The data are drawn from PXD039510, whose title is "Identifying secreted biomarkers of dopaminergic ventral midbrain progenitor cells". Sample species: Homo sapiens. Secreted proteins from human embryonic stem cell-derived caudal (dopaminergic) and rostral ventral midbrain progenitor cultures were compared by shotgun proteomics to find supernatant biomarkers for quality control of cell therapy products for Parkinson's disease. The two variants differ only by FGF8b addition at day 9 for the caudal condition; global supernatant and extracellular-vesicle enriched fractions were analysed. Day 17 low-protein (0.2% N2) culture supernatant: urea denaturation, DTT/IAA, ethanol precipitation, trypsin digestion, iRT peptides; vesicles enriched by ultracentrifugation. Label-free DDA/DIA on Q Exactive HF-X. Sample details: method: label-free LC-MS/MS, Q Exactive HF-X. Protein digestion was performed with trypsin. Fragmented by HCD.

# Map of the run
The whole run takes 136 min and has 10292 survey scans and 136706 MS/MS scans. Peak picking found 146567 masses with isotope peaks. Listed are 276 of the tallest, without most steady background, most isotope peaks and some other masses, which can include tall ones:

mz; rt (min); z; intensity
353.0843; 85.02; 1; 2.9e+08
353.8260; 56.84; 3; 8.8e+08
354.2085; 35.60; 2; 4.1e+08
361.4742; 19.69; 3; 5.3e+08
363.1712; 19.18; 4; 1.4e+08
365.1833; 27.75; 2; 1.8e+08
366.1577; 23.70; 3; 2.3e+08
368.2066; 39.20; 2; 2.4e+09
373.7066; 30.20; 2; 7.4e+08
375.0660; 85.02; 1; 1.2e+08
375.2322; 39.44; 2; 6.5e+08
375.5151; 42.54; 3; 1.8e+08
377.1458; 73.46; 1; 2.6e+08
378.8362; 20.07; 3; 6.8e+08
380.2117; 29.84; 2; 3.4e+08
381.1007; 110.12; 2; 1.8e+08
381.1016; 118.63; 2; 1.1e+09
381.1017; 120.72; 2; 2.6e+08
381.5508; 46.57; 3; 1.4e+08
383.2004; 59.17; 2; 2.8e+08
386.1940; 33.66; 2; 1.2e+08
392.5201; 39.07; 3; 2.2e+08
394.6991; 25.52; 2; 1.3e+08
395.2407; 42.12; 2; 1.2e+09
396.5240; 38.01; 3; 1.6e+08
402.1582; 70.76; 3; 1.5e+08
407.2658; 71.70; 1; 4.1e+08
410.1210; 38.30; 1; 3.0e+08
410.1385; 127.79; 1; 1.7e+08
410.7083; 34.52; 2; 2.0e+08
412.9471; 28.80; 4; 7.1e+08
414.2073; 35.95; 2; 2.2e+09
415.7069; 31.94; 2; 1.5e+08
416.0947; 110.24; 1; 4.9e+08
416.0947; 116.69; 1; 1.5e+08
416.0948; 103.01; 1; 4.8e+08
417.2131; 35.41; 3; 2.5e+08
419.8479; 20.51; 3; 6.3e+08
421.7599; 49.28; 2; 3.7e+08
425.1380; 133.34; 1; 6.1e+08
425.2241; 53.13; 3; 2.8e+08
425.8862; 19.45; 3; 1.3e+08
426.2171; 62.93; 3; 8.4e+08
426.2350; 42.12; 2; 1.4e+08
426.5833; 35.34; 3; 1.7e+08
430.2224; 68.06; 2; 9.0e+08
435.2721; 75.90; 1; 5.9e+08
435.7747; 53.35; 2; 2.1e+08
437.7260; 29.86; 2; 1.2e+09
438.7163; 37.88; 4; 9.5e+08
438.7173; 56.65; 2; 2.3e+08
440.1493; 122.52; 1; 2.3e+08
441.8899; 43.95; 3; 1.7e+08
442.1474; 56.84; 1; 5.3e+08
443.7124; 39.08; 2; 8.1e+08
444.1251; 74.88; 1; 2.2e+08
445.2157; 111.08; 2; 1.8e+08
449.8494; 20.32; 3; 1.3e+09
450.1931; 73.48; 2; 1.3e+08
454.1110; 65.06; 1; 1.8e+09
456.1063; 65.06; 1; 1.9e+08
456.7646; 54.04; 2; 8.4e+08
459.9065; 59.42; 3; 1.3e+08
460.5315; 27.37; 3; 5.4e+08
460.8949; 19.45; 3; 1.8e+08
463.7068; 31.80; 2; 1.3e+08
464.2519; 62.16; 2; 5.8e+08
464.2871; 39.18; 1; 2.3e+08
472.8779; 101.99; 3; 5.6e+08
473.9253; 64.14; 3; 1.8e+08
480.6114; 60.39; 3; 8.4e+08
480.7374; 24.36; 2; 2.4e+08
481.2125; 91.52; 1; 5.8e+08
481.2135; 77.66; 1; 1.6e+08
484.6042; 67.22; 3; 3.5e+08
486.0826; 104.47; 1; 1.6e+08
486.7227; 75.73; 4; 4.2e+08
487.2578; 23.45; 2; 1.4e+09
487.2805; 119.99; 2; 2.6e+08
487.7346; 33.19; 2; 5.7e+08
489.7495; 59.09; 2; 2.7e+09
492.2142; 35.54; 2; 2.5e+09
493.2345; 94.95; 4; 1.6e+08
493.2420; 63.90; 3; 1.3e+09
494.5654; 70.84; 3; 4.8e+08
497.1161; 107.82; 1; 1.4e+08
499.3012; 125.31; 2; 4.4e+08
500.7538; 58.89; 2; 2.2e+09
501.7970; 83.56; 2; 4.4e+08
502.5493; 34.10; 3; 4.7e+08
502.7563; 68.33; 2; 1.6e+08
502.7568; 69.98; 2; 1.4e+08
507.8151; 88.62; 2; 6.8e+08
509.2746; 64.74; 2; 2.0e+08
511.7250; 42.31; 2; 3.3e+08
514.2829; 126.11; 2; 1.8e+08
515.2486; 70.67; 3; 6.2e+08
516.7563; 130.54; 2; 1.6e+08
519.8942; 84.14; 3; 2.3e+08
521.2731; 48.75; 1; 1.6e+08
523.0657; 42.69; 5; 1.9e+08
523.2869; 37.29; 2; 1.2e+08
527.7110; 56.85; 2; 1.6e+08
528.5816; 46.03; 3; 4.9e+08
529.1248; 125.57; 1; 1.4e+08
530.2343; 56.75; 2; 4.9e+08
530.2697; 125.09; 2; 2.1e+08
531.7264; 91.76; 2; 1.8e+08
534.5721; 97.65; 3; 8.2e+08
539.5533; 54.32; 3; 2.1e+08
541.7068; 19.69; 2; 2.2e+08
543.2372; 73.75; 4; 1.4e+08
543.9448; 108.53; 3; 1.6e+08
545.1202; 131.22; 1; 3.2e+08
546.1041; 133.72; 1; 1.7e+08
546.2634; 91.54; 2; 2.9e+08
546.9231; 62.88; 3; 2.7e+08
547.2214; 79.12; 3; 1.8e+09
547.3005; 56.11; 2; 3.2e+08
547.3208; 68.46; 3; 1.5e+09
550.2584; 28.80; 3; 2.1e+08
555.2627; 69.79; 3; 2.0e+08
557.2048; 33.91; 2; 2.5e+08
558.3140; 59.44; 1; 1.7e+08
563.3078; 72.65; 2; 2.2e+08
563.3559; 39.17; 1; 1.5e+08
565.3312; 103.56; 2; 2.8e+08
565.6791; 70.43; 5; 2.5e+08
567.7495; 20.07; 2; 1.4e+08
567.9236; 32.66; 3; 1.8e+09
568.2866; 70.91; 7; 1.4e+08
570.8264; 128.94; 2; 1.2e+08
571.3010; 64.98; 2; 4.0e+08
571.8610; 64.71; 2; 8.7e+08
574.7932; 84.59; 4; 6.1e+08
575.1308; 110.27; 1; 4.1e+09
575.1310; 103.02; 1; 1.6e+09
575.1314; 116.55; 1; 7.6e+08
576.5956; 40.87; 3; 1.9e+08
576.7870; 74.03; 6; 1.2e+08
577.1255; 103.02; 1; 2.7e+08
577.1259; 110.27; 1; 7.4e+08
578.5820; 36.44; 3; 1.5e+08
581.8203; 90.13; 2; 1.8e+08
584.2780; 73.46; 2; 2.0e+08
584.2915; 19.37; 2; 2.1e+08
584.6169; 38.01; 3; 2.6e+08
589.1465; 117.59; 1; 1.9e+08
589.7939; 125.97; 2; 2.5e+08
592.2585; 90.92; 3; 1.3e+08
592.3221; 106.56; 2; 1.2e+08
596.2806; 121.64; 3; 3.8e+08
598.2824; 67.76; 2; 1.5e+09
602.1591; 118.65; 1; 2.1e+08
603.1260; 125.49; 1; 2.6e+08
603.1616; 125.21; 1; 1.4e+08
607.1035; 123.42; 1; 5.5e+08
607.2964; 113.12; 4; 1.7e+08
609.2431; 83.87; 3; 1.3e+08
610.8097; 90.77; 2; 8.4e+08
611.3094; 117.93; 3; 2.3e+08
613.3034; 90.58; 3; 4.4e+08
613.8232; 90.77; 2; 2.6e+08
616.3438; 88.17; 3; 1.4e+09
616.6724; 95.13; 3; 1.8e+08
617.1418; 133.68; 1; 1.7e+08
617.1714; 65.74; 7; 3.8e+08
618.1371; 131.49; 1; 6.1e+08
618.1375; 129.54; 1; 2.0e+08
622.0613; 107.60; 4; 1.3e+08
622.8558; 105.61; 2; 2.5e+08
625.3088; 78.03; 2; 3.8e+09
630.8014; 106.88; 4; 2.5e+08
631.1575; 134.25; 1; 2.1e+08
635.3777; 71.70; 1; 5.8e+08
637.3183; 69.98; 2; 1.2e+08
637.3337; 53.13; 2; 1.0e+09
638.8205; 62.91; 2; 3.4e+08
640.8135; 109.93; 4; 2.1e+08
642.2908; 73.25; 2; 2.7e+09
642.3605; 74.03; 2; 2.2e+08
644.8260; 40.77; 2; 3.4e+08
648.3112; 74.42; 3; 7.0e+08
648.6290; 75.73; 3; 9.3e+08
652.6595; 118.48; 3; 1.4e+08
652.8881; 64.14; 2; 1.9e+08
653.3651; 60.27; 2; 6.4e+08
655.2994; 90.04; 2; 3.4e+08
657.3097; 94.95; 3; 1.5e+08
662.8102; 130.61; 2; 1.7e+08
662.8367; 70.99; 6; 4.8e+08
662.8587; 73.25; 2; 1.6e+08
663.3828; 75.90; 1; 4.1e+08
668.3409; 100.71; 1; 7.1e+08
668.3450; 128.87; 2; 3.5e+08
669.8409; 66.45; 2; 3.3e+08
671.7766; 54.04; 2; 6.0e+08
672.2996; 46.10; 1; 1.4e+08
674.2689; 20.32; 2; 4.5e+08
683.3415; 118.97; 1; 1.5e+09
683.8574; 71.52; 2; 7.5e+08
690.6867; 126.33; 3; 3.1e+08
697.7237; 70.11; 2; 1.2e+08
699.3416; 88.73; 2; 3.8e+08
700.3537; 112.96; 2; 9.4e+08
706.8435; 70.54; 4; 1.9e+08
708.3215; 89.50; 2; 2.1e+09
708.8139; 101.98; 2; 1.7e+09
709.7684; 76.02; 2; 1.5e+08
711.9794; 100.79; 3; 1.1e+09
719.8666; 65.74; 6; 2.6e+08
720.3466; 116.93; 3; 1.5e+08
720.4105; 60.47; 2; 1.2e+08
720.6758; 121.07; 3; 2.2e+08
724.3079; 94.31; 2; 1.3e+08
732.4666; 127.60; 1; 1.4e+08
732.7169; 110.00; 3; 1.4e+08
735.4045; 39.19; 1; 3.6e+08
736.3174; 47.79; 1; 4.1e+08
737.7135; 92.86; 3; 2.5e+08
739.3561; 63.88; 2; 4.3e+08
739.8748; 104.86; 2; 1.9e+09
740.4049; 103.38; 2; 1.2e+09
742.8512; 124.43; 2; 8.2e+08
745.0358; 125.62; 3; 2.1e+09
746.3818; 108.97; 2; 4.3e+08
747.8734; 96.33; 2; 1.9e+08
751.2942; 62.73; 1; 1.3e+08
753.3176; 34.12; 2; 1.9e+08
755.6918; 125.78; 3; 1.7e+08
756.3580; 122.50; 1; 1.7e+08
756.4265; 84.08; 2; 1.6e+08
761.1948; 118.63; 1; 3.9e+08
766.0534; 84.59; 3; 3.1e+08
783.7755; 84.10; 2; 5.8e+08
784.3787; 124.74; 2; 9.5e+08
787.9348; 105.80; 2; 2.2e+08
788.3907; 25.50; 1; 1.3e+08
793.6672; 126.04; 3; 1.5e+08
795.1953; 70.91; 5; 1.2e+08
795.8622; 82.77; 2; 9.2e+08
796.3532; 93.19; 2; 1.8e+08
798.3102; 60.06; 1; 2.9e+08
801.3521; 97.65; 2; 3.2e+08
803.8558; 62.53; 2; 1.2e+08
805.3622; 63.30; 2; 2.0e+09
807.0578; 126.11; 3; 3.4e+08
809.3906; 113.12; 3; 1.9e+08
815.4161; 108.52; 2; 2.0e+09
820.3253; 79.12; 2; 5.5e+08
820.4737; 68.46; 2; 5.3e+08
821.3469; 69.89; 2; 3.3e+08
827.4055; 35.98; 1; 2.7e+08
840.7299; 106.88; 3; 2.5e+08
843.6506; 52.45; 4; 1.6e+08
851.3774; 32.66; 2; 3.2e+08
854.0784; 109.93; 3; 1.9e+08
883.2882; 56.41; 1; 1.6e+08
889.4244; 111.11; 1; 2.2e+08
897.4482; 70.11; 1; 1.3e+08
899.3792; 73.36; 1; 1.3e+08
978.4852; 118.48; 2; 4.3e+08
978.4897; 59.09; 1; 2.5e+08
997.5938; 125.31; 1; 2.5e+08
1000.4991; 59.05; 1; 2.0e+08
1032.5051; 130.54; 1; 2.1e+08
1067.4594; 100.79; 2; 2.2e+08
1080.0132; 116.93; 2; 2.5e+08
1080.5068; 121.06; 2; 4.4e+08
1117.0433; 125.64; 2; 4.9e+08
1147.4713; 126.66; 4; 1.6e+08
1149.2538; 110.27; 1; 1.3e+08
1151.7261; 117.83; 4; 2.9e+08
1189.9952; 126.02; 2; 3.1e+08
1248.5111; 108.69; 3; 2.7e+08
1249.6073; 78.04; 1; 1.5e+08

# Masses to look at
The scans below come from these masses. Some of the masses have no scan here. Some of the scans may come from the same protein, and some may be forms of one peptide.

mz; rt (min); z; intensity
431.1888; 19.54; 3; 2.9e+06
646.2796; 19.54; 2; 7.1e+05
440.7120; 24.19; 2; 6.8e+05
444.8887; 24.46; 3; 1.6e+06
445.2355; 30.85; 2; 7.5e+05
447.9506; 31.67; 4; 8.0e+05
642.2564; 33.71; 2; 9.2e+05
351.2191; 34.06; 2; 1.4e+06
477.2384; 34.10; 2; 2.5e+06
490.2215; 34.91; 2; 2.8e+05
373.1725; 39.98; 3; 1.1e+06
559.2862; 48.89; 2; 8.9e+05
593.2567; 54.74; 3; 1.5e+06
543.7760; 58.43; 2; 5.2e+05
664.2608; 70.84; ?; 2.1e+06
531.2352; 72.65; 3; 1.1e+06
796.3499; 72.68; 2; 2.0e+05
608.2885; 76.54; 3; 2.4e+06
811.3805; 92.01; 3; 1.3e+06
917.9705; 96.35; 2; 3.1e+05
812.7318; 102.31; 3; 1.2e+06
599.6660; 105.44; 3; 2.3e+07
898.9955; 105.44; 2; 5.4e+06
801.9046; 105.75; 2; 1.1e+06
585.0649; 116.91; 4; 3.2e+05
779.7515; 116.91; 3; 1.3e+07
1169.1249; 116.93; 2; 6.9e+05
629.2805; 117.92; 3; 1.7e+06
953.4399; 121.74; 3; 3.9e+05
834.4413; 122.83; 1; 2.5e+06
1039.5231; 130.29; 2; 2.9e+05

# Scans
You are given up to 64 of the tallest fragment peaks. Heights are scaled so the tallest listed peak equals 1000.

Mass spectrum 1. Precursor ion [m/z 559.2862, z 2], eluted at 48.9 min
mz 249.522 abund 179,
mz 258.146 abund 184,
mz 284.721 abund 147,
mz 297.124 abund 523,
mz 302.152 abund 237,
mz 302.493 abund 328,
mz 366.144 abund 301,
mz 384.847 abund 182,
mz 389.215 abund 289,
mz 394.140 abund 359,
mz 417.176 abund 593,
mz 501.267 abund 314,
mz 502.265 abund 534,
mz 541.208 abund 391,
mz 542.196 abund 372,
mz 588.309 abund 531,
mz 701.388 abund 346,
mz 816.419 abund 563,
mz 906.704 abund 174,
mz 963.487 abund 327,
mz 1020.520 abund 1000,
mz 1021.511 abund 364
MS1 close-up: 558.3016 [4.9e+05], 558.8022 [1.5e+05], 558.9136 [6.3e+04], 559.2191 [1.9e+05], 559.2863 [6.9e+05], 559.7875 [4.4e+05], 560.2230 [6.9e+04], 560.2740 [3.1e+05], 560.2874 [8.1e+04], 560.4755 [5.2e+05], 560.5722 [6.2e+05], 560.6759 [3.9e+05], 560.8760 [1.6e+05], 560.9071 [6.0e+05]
Annotated peaks: y2-NH3 (258.146) | b3 (302.152) | y3 (389.215) | b4 (417.176) | y5 (588.309) | y6 (701.388) | y7 (816.419) | y8 (963.487) | y9 (1020.520)
Best hit: PGFDLAQNQK [0.90]

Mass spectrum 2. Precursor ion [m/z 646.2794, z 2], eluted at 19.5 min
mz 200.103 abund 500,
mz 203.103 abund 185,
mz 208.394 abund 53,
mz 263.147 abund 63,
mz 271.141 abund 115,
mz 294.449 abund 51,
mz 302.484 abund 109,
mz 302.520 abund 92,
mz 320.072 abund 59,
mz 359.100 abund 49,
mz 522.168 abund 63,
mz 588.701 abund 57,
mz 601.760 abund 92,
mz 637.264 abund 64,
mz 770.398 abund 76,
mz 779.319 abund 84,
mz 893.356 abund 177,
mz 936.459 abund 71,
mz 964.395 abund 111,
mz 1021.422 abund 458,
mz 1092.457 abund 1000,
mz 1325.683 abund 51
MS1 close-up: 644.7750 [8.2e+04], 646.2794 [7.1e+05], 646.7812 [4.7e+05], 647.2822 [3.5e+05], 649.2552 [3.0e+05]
Annotated peaks: b2 (200.103) | y2 (203.103) | b3 (271.141) | internal PC[Cysteinyl] (320.072) | y4 (522.168) | y11-H2O++ (601.760) | b8 (770.398) | y6 (779.319) | y7 (893.356) | y8 (964.395) | y9 (1021.422) | y10 (1092.457)
Best hit: AQAGANTRPC[Cysteinyl]PS [0.90]

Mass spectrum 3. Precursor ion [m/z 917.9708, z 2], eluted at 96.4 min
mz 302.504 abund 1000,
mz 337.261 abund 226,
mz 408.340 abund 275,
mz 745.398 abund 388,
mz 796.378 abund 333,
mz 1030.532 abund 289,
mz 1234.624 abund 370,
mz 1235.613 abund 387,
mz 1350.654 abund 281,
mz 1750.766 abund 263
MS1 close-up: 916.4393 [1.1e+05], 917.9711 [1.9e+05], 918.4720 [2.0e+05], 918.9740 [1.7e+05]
Annotated peaks: y6 (745.398) | y9 (1030.532) | y11 (1234.624)
Best hit: IATSLDGFDVASVQQQR [0.60]

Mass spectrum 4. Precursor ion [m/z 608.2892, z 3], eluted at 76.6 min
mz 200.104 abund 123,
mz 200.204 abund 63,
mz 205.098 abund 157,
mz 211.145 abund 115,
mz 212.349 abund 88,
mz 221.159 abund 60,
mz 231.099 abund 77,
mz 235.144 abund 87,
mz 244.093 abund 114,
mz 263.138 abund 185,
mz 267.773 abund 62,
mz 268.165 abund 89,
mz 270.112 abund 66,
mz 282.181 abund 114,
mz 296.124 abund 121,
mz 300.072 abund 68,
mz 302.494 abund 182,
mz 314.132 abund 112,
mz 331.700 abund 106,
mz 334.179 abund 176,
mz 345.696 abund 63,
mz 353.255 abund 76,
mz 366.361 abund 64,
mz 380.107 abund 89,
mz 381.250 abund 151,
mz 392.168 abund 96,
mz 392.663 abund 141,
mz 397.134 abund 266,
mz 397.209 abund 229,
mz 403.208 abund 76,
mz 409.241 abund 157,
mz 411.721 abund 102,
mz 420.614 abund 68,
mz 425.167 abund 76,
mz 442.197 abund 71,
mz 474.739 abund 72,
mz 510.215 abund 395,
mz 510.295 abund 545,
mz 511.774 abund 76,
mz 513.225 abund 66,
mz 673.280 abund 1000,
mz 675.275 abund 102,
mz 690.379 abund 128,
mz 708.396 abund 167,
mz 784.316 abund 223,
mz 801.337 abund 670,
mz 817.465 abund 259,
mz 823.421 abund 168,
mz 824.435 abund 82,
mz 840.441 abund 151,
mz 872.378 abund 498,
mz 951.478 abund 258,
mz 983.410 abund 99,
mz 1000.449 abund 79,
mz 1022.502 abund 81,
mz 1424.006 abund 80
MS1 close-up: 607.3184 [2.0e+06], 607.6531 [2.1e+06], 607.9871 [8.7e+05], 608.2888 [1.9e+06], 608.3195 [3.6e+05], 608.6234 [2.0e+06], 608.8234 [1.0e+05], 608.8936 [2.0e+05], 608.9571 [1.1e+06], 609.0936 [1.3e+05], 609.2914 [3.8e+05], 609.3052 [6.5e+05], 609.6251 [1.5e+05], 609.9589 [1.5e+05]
Annotated peaks: internal QA (200.104) | b2 (211.145) | internal DQ (244.093) | internal PAV (268.165) | b3 (282.181) | a4 (353.255) | y2-NH3 (380.107) | b4 (381.250) | y5-NH3++ (392.663) | y2 (397.134) | internal PAVE (397.209) | internal PTDQ (442.197) | y3 (510.215) | b5 (510.295) | y4 (673.280) | b7-H2O (690.379) | b7 (708.396) | y5-NH3 (784.316) | y5 (801.337) | b8 (823.421) | y6 (872.378) | b9 (951.478) | y7-NH3 (983.410) | y7 (1000.449) | b10 (1022.502)
Best hit: LPAVEPTDQAQYLC[Cysteinyl]R [0.85]

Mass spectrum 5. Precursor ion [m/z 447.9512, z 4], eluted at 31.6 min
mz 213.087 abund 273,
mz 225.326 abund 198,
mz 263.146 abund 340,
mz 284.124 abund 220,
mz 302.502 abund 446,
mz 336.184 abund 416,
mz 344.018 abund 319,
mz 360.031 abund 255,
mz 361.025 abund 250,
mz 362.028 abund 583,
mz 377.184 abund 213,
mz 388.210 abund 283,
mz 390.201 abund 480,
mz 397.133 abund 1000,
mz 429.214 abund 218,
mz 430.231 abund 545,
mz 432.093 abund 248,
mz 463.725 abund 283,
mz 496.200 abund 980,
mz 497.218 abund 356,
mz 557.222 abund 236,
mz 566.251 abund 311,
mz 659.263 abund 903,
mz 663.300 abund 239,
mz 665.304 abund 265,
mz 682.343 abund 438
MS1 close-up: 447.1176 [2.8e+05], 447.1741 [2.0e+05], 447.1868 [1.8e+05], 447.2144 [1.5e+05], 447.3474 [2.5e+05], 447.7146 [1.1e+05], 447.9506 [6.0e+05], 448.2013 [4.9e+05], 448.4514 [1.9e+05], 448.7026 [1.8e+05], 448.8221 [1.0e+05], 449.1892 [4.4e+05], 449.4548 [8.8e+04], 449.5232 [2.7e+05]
Annotated peaks: internal PAD (284.124) | b6++ (336.184) | b3 (388.210) | y2 (397.133) | b8++ (429.214) | b9-H2O++ (463.725) | y3 (496.200) | internal PADSGE (557.222) | y4 (659.263)
Best hit: LHHVSPADSGEYVC[Cysteinyl]R [0.40]

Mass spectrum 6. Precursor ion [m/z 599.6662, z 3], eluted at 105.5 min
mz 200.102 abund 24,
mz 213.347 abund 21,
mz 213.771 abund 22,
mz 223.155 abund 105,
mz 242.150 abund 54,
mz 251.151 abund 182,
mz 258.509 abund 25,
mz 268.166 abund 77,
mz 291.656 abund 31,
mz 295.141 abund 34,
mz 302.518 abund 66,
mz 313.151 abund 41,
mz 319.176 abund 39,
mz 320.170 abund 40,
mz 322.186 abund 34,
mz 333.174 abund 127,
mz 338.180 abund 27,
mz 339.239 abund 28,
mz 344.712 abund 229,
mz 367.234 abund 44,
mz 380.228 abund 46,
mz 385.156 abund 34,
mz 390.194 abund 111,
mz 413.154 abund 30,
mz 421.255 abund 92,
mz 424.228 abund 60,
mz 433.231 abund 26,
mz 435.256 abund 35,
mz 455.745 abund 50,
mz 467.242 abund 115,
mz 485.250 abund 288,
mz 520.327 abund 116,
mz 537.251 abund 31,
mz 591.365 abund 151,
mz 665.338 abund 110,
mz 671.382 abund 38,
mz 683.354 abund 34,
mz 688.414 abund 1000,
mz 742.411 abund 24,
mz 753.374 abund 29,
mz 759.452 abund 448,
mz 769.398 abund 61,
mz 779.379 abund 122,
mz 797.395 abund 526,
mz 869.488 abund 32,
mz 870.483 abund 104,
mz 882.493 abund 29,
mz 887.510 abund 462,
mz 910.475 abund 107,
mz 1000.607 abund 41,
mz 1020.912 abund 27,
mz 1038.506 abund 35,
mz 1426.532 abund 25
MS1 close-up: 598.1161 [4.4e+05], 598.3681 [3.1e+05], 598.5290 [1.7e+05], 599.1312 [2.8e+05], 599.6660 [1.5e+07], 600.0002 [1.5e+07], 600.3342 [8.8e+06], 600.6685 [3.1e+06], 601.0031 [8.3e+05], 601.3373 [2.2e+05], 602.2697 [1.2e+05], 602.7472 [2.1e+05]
Annotated peaks: internal QA (200.102) | a2 (223.155) | internal IQ (242.150) | b2 (251.151) | internal PAV (268.166) | b5++ (291.656) | internal PTN-H2O (295.141) | internal PTN (313.151) | b3-H2O (320.170) | y2 (322.186) | b6-H2O++ (333.174) | b3 (338.180) | y6++ (344.712) | internal PAVV (367.234) | y7++ (380.228) | b7-H2O++ (390.194) | y3 (421.255) | b8++ (455.745) | b4-H2O (467.242) | b4 (485.250) | y4 (520.327) | y5 (591.365) | b6-H2O (665.338) | y6-NH3 (671.382) | b6 (683.354) | y6 (688.414) | y7-NH3 (742.411) | y7 (759.452) | a7 (769.398) | b7-H2O (779.379) | b7 (797.395) | y8-NH3 (870.483) | y8 (887.510) | b8 (910.475) | y9 (1000.607)
Best hit: HLSFPTNIQAPAVVFR [0.99]

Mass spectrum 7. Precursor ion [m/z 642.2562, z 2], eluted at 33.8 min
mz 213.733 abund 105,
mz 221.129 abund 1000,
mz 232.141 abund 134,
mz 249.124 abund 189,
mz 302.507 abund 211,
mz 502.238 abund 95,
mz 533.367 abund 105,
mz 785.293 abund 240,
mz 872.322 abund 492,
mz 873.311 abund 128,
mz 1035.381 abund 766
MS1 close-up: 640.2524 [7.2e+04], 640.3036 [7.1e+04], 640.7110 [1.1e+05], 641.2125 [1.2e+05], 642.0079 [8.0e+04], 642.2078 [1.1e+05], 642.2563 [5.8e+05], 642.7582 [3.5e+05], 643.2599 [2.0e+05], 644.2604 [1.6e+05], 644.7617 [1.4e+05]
Annotated peaks: a2 (221.129) | y2 (232.141) | b2 (249.124) | y6 (785.293) | y7 (872.322) | y8 (1035.381)
Best hit: TFYSC[Cysteinyl]TTEGR [0.35]

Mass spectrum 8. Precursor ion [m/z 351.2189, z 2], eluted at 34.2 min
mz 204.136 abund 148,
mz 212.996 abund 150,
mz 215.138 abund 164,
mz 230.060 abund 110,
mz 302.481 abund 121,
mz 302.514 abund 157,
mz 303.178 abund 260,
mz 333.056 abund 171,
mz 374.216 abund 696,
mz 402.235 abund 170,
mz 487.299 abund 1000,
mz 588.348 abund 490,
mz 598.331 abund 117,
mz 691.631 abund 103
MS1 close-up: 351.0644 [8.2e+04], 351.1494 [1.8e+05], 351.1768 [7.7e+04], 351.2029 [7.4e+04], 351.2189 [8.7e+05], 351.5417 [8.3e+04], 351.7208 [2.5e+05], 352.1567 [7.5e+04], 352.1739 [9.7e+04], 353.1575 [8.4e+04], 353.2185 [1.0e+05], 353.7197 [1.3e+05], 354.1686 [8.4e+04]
Annotated peaks: b2 (215.138) | y3 (303.178) | y4 (374.216) | y5 (487.299) | y6 (588.348)
Best hit: LTLAGAR [0.90]

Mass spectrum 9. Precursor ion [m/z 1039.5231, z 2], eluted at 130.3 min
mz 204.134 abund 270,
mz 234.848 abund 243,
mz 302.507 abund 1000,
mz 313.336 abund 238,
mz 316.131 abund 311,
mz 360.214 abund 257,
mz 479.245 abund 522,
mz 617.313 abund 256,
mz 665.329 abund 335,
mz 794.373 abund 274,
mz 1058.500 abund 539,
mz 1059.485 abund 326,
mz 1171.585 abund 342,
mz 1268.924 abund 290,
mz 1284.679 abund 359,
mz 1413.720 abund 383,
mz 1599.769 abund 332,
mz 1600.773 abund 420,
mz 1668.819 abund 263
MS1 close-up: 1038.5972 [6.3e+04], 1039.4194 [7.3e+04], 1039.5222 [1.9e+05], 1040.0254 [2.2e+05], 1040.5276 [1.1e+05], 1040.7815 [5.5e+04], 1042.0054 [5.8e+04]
Annotated peaks: no ion series assigned
Best hit: not identified

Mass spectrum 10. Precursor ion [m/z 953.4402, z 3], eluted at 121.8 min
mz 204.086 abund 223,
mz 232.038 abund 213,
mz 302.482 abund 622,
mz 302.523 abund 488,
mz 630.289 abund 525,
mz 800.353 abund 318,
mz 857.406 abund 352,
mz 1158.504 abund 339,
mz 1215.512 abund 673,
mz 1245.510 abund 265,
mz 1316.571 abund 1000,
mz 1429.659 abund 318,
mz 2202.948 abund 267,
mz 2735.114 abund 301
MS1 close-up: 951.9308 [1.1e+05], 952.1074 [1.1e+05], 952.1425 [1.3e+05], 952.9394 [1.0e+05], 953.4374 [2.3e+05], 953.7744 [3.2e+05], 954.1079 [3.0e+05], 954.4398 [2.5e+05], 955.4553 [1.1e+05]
Annotated peaks: b7 (630.289) | y7 (857.406) | y10 (1158.504) | y11 (1215.512) | b13 (1245.510) | y12 (1316.571) | b15 (1429.659)
Best hit: MGPSSAVPGDSMQLAITGGN[Deamidated]EEGFFTTR [0.85]

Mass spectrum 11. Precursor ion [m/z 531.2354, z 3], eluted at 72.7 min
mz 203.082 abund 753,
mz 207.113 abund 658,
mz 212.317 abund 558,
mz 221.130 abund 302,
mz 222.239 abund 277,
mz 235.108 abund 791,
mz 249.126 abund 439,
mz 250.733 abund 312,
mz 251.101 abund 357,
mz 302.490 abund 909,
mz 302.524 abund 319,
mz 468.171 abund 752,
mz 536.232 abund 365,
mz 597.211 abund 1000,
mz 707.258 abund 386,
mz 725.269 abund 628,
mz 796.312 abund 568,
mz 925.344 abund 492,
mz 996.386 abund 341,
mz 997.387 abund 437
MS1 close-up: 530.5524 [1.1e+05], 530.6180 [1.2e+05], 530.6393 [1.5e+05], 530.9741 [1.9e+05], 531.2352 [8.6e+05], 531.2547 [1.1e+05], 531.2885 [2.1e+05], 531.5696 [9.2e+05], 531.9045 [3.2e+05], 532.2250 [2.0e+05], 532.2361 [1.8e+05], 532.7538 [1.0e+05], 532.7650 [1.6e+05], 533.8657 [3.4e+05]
Annotated peaks: a2 (207.113) | internal TF-CO (221.130) | b2 (235.108) | internal TF (249.126) | y3 (468.171) | y4 (597.211) | y5-H2O (707.258) | y5 (725.269) | y6 (796.312) | y7 (925.344) | y8 (996.386)
Best hit: YALTFAEAQEAC[Cysteinyl]R [0.85]

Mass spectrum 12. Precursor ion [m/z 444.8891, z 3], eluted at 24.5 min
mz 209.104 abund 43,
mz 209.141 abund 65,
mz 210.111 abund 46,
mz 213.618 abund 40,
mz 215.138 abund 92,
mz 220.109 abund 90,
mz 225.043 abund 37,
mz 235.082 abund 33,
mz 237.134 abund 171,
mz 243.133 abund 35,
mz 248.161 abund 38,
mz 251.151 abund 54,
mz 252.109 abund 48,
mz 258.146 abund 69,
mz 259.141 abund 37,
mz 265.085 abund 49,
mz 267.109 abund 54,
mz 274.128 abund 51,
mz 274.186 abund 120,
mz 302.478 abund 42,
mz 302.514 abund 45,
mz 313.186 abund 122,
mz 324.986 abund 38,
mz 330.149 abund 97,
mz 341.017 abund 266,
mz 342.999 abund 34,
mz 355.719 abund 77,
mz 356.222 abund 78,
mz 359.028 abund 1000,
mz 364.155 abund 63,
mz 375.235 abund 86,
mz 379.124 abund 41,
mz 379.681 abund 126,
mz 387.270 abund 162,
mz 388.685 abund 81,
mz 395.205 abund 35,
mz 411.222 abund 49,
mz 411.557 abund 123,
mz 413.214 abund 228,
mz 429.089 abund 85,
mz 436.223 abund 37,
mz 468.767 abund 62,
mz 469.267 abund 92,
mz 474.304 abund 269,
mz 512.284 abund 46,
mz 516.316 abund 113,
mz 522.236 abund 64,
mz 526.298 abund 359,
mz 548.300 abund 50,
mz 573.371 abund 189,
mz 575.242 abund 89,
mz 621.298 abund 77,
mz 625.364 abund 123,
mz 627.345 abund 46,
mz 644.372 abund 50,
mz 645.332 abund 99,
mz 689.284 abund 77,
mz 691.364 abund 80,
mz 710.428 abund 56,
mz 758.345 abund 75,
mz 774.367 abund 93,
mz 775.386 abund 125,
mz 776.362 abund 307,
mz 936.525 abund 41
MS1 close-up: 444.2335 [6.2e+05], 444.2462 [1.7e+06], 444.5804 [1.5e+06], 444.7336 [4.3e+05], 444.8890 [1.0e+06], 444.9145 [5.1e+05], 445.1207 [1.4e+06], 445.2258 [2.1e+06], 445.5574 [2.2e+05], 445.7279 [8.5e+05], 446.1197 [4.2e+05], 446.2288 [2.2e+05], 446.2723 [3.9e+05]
Annotated peaks: y2 (274.186) | b2 (379.124) | y3 (387.270) | y8-H2O++ (468.767) | y4 (516.316) | b4 (575.242) | y5-NH3 (627.345) | y5 (644.372) | b5 (689.284) | y8-H2O (936.525)
Best hit: C[Cysteinyl]RPVNQEIVR [0.40]

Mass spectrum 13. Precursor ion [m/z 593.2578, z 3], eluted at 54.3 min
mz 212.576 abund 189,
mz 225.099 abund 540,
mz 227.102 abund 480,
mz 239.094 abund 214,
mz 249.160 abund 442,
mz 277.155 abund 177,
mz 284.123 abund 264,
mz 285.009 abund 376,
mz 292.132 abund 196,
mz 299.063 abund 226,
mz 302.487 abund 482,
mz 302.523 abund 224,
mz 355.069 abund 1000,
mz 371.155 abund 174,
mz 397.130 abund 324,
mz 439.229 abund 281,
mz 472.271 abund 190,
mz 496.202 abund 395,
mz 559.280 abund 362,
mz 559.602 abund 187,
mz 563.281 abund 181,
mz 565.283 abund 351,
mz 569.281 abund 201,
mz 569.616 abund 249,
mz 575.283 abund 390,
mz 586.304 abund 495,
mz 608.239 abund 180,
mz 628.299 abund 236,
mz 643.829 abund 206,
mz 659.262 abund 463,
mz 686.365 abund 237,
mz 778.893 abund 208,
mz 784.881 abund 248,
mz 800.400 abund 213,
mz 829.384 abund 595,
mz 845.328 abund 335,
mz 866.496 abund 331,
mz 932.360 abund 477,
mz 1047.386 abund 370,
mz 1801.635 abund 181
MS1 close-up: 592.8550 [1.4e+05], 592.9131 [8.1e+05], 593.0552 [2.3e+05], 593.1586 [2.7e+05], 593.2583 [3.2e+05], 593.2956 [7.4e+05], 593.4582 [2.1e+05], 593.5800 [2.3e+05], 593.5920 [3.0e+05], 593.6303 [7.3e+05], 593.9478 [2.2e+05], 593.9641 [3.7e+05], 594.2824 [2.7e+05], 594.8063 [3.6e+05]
Annotated peaks: a2 (249.160) | b2 (277.155) | internal PAD (284.123) | internal SPAD (371.155) | y2 (397.130) | y3 (496.202) | b5 (563.281) | y10++ (608.239) | y4 (659.262) | b8-NH3 (829.384) | y6 (845.328) | y7 (932.360) | y8 (1047.386)
Best hit: LYQASPADSGEYVC[Cysteinyl]R [0.90]

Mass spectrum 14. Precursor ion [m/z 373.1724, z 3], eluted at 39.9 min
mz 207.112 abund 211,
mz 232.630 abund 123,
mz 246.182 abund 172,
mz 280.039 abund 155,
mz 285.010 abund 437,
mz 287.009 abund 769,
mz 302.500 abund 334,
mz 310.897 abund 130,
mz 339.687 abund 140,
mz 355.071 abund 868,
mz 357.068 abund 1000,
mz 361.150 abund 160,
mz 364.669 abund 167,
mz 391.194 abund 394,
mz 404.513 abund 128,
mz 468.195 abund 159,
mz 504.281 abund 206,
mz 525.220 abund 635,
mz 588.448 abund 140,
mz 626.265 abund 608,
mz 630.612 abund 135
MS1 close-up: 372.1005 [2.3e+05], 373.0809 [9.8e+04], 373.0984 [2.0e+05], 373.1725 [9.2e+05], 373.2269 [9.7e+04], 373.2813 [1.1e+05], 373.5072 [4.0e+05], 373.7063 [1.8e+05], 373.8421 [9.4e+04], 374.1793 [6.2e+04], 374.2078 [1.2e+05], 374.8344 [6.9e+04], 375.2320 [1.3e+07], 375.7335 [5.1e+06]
Annotated peaks: a2 (207.112) | y2 (246.182) | b4-H2O (361.150) | y3 (468.195) | y4 (525.220) | y5 (626.265)
Best hit: FSSGITGC[Cysteinyl]VK [0.40]

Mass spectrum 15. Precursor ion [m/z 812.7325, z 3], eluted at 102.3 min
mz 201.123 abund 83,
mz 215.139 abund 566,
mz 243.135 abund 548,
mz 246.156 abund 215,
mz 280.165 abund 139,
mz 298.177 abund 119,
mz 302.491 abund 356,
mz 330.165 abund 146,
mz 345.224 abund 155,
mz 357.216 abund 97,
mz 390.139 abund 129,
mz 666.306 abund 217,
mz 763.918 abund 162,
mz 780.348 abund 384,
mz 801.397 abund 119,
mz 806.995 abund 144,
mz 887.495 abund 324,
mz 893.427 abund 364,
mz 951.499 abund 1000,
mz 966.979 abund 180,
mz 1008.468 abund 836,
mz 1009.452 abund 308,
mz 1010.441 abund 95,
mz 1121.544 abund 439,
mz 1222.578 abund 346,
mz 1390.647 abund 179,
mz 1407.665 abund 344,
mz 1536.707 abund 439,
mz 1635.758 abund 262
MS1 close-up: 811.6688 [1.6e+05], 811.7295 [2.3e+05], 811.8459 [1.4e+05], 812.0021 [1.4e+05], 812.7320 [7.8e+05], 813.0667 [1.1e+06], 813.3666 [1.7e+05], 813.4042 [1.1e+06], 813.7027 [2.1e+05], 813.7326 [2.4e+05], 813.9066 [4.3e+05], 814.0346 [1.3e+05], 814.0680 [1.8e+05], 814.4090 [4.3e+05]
Annotated peaks: internal TV (201.123) | a2 (215.139) | b2 (243.135) | y2 (246.156) | internal PTV-H2O (280.165) | internal PTV (298.177) | b3 (330.165) | y3 (345.224) | y5 (666.306) | y6 (780.348) | b8 (801.397) | y7 (893.427) | y17++ (966.979) | y8 (1008.468) | y9 (1121.544) | y10 (1222.578) | y12-NH3 (1390.647) | y12 (1407.665) | y13 (1536.707)
Best hit: IESSSPTVVEGQTLDLNC[Cysteinyl]VVAR [0.90]

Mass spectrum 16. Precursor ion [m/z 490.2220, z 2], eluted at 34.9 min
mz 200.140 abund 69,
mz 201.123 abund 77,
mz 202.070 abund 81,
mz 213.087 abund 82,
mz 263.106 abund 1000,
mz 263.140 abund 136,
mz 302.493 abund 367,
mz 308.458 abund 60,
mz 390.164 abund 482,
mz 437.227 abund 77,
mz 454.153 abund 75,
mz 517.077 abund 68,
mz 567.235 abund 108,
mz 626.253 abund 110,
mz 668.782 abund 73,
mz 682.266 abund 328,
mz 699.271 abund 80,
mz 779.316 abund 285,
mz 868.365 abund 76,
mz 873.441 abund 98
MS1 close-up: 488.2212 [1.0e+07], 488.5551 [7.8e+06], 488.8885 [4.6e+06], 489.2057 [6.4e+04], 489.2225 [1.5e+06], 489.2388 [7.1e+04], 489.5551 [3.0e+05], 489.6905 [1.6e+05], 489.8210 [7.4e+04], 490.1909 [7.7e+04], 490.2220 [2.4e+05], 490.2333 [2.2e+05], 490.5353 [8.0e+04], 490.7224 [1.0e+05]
Annotated peaks: b2 (201.123) | y6++ (390.164) | y3 (454.153) | y4 (567.235) | y5 (682.266) | y6 (779.316)
Best hit: ISPDLC[Cysteinyl]GR [0.85]

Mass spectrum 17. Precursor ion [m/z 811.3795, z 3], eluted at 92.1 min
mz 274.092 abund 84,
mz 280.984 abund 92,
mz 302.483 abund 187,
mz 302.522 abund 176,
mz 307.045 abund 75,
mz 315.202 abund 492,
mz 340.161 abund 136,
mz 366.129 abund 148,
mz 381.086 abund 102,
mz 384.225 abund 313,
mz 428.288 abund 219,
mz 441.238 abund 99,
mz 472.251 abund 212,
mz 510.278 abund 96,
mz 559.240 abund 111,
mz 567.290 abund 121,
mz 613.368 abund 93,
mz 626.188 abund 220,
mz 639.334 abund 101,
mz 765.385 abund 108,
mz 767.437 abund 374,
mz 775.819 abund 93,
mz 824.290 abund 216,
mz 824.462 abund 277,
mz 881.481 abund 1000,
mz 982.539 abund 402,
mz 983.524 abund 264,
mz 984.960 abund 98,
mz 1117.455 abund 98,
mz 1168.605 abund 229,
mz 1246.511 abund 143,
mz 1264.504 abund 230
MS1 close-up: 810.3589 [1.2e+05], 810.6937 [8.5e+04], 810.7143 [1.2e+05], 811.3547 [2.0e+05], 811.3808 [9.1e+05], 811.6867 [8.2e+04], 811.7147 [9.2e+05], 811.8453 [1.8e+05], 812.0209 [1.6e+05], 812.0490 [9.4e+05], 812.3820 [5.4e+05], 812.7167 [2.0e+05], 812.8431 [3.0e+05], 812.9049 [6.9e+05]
Annotated peaks: y3 (315.202) | internal PGGQ (340.161) | b3 (381.086) | y8++ (384.225) | y4 (428.288) | y10++ (441.238) | y6 (613.368) | b6 (626.188) | internal PTPTLE (639.334) | y8 (767.437) | b8 (824.290) | y9 (824.462) | y10 (881.481) | y11 (982.539) | b11-H2O (1117.455) | y12 (1168.605) | b12-H2O (1246.511) | b12 (1264.504)
Best hit: C[Cysteinyl]SATGSPTPTLEWTGGPGGQLPAK [0.35]

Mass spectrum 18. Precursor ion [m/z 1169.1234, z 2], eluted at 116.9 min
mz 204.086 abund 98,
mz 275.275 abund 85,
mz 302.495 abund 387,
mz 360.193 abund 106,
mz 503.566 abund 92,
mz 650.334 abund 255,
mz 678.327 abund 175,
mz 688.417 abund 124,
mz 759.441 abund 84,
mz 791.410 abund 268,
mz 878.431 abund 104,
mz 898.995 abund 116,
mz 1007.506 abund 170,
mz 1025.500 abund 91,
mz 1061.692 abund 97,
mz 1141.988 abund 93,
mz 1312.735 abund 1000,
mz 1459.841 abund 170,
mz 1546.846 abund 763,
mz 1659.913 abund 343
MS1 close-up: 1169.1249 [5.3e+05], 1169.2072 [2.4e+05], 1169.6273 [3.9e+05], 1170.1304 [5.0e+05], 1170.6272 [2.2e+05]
Relative to scan 6, this peptide measures about 540.26 Da heavier. The peaks in common include scan 6's y6 and y7. Shifted by that mass: that scan's b2 to 791.410 (b6 here), b3 to 878.431 (b7 here), b4 to 1025.500 (b8 here).
Annotated peaks: b3-H2O (360.193) | a5 (650.334) | b5 (678.327) | y6 (688.417) | y7 (759.441) | b6 (791.410) | b7 (878.431) | y16++ (898.995) | b8-H2O (1007.506) | b8 (1025.500) | y12 (1312.735) | y14 (1546.846) | y15 (1659.913)
Best hit: ITYYHLSFPTNIQAPAVVFR [0.90]

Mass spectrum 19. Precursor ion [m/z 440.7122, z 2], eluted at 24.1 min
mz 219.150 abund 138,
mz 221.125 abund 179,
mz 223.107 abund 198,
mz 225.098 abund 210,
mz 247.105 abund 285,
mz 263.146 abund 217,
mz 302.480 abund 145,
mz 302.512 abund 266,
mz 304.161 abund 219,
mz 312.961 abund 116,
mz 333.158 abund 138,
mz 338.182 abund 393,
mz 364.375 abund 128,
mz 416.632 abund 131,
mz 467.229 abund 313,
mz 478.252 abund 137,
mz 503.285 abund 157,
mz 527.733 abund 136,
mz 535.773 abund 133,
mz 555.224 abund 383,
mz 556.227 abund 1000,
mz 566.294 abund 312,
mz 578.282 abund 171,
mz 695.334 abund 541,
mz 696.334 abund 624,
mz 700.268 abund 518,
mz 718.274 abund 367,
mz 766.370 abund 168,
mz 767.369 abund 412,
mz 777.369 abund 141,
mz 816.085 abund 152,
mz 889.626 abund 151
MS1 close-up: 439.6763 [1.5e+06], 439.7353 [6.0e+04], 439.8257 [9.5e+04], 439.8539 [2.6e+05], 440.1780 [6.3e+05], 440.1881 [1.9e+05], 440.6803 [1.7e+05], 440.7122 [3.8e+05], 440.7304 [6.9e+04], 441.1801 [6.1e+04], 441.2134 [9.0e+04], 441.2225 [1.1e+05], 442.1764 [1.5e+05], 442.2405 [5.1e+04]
Annotated peaks: y2 (338.182) | y3 (467.229) | y4 (566.294) | y5 (695.334) | y6 (766.370)
Best hit: NAEVEYR [0.99]

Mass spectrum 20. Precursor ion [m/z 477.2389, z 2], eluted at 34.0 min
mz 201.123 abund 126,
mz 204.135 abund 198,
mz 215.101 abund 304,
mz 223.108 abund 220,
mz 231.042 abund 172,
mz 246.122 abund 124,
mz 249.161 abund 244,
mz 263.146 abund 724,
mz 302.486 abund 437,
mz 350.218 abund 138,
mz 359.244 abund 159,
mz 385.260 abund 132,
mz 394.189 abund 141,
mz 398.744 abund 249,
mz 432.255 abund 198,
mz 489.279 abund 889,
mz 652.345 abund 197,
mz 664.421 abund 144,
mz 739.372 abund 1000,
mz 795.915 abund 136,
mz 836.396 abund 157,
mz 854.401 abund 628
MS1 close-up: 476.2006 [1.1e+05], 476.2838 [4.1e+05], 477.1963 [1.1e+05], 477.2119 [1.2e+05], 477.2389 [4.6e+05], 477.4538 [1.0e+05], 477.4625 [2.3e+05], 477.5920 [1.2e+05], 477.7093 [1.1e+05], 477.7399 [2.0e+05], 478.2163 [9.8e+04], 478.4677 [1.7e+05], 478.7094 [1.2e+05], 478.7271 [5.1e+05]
Annotated peaks: internal SL (201.123) | b2 (215.101) | y4 (432.255) | y5 (489.279) | y6 (652.345) | y7 (739.372) | y8-H2O (836.396) | y8 (854.401)
Best hit: VDSYGGSLR [0.99]

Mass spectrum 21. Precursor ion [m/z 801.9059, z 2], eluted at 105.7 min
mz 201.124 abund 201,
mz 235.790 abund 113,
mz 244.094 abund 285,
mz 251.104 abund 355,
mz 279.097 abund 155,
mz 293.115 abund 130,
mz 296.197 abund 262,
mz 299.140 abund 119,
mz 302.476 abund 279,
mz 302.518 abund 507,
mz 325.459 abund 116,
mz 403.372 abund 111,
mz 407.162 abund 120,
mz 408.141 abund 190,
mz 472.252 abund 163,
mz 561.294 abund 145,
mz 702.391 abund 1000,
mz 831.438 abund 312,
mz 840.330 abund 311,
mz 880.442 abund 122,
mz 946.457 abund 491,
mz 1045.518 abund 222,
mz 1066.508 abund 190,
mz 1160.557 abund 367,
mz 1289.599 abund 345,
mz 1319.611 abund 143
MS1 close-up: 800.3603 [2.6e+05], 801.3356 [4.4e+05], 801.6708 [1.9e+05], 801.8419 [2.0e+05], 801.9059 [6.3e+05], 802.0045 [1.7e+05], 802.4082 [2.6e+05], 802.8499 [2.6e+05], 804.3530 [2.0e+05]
Annotated peaks: b2 (201.124) | b3-H2O (296.197) | y6 (702.391) | y7 (831.438) | y8 (946.457) | y9 (1045.518) | y10 (1160.557) | y11 (1289.599)
Best hit: ISIEDVDEPPVFSR [0.99]

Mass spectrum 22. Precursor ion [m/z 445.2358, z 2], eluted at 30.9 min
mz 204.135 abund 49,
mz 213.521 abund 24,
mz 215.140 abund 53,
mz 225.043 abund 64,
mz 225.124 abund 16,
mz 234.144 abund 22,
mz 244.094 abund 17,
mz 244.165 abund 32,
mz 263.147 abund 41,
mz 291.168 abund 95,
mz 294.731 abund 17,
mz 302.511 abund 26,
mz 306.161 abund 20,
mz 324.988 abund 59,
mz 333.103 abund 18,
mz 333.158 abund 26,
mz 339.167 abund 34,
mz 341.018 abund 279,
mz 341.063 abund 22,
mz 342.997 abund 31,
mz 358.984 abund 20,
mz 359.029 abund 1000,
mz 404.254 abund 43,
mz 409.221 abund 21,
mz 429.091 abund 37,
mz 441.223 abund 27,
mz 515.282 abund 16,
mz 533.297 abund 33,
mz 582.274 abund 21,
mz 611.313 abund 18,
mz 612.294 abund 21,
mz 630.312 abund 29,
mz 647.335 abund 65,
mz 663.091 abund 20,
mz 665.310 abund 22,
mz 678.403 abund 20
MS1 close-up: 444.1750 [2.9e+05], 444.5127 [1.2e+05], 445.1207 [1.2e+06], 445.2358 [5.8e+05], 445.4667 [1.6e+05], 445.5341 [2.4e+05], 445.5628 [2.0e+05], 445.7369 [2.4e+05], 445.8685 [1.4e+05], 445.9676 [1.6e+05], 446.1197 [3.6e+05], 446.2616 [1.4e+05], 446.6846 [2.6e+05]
Annotated peaks: a2 (215.140) | b2-H2O (225.124) | y2 (234.144) | y3 (291.168) | b3-H2O (339.167) | y4 (404.254) | y5-H2O (515.282) | y5 (533.297) | b5-NH3 (582.274) | y6-NH3 (630.312) | y6 (647.335)
Best hit: ELNELGSK [0.99]

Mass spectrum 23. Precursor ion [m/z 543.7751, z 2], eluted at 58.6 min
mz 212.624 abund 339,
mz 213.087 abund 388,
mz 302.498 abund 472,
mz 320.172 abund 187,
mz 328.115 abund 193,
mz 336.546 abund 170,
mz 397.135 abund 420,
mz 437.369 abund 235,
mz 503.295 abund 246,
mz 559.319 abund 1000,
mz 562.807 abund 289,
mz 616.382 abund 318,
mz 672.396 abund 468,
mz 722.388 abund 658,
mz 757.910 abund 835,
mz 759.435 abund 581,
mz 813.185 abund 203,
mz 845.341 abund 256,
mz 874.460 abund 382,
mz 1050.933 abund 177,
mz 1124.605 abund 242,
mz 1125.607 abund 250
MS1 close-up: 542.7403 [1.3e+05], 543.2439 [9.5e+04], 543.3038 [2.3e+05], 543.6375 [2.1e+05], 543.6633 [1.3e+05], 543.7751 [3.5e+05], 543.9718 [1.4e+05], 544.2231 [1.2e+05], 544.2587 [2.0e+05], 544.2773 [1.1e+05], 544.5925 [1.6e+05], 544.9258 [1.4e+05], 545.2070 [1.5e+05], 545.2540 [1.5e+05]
Annotated peaks: b2 (213.087) | b3 (328.115) | b4-H2O (397.135) | y5 (559.319) | y6 (672.396) | y7 (759.435) | y8 (874.460)
Best hit: DPDSISSPIR [0.90]

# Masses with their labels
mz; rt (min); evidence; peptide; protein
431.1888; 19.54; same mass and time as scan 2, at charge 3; AQAGANTRPC[Cysteinyl]PS; HSPG2
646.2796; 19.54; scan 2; AQAGANTRPC[Cysteinyl]PS; HSPG2
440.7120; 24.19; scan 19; NAEVEYR; CDH10
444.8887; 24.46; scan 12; C[Cysteinyl]RPVNQEIVR (only a guess); HSPG2, if the peptide is right
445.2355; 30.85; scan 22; ELNELGSK; C2
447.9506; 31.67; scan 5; LHHVSPADSGEYVC[Cysteinyl]R (only a guess); HSPG2, if the peptide is right
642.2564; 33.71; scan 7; TFYSC[Cysteinyl]TTEGR (only a guess); FN1, if the peptide is right
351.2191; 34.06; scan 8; LTLAGAR; NCAN
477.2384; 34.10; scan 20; VDSYGGSLR; HSPG2
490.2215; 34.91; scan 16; ISPDLC[Cysteinyl]GR; FBN1
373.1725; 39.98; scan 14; FSSGITGC[Cysteinyl]VK (only a guess); HSPG2, if the peptide is right
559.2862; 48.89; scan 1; PGFDLAQNQK; SCUBE1
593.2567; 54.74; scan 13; LYQASPADSGEYVC[Cysteinyl]R; HSPG2
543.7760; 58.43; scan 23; DPDSISSPIR; CDH10
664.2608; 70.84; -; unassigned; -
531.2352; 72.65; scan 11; YALTFAEAQEAC[Cysteinyl]R; NCAN
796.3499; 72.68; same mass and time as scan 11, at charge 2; YALTFAEAQEAC[Cysteinyl]R; NCAN
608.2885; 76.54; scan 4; LPAVEPTDQAQYLC[Cysteinyl]R; HSPG2
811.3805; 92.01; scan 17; C[Cysteinyl]SATGSPTPTLEWTGGPGGQLPAK (only a guess); HSPG2, if the peptide is right
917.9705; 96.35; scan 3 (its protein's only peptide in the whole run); IATSLDGFDVASVQQQR (uncertain); PLIN3, if the peptide is right (rests on one peptide)
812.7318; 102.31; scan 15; IESSSPTVVEGQTLDLNC[Cysteinyl]VVAR; HSPG2
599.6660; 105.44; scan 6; HLSFPTNIQAPAVVFR; FBLN1
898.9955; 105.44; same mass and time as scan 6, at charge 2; HLSFPTNIQAPAVVFR; FBLN1
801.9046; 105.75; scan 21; ISIEDVDEPPVFSR; CDH10
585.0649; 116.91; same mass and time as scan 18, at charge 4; ITYYHLSFPTNIQAPAVVFR; FBLN1
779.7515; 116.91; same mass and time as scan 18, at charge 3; ITYYHLSFPTNIQAPAVVFR; FBLN1
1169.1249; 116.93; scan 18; ITYYHLSFPTNIQAPAVVFR; FBLN1
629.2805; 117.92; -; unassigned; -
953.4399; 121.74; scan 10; MGPSSAVPGDSMQLAITGGN[Deamidated]EEGFFTTR; FBLN1
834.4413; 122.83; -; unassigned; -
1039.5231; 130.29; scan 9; unassigned; -

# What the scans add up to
- Scans 2, 4, 13, 15 and 20: 5 peptides of Basement membrane-specific heparan sulfate proteoglycan core protein (HSPG2, P98160). These scans cover residues 607-615, 1920-1934, 2394-2408, 2634-2655 and 4380-4391 of its 4391 residues. Scans 5, 12, 14 and 17 may belong here too.
- Scans 6, 10 and 18: 3 peptides of Isoform C of Fibulin-1 (FBLN1, P23142-4). These scans cover residues 586-633 of its 683 residues.
- Scans 8 and 11: 2 peptides of Neurocan core protein (NCAN, O14594). These scans cover residues 171-183 and 271-277 of its 1321 residues.
- Scans 19, 21 and 23: 3 peptides of Cadherin-10 (CDH10, Q9Y6N8). These scans cover residues 301-307, 373-386 and 410-419 of its 788 residues.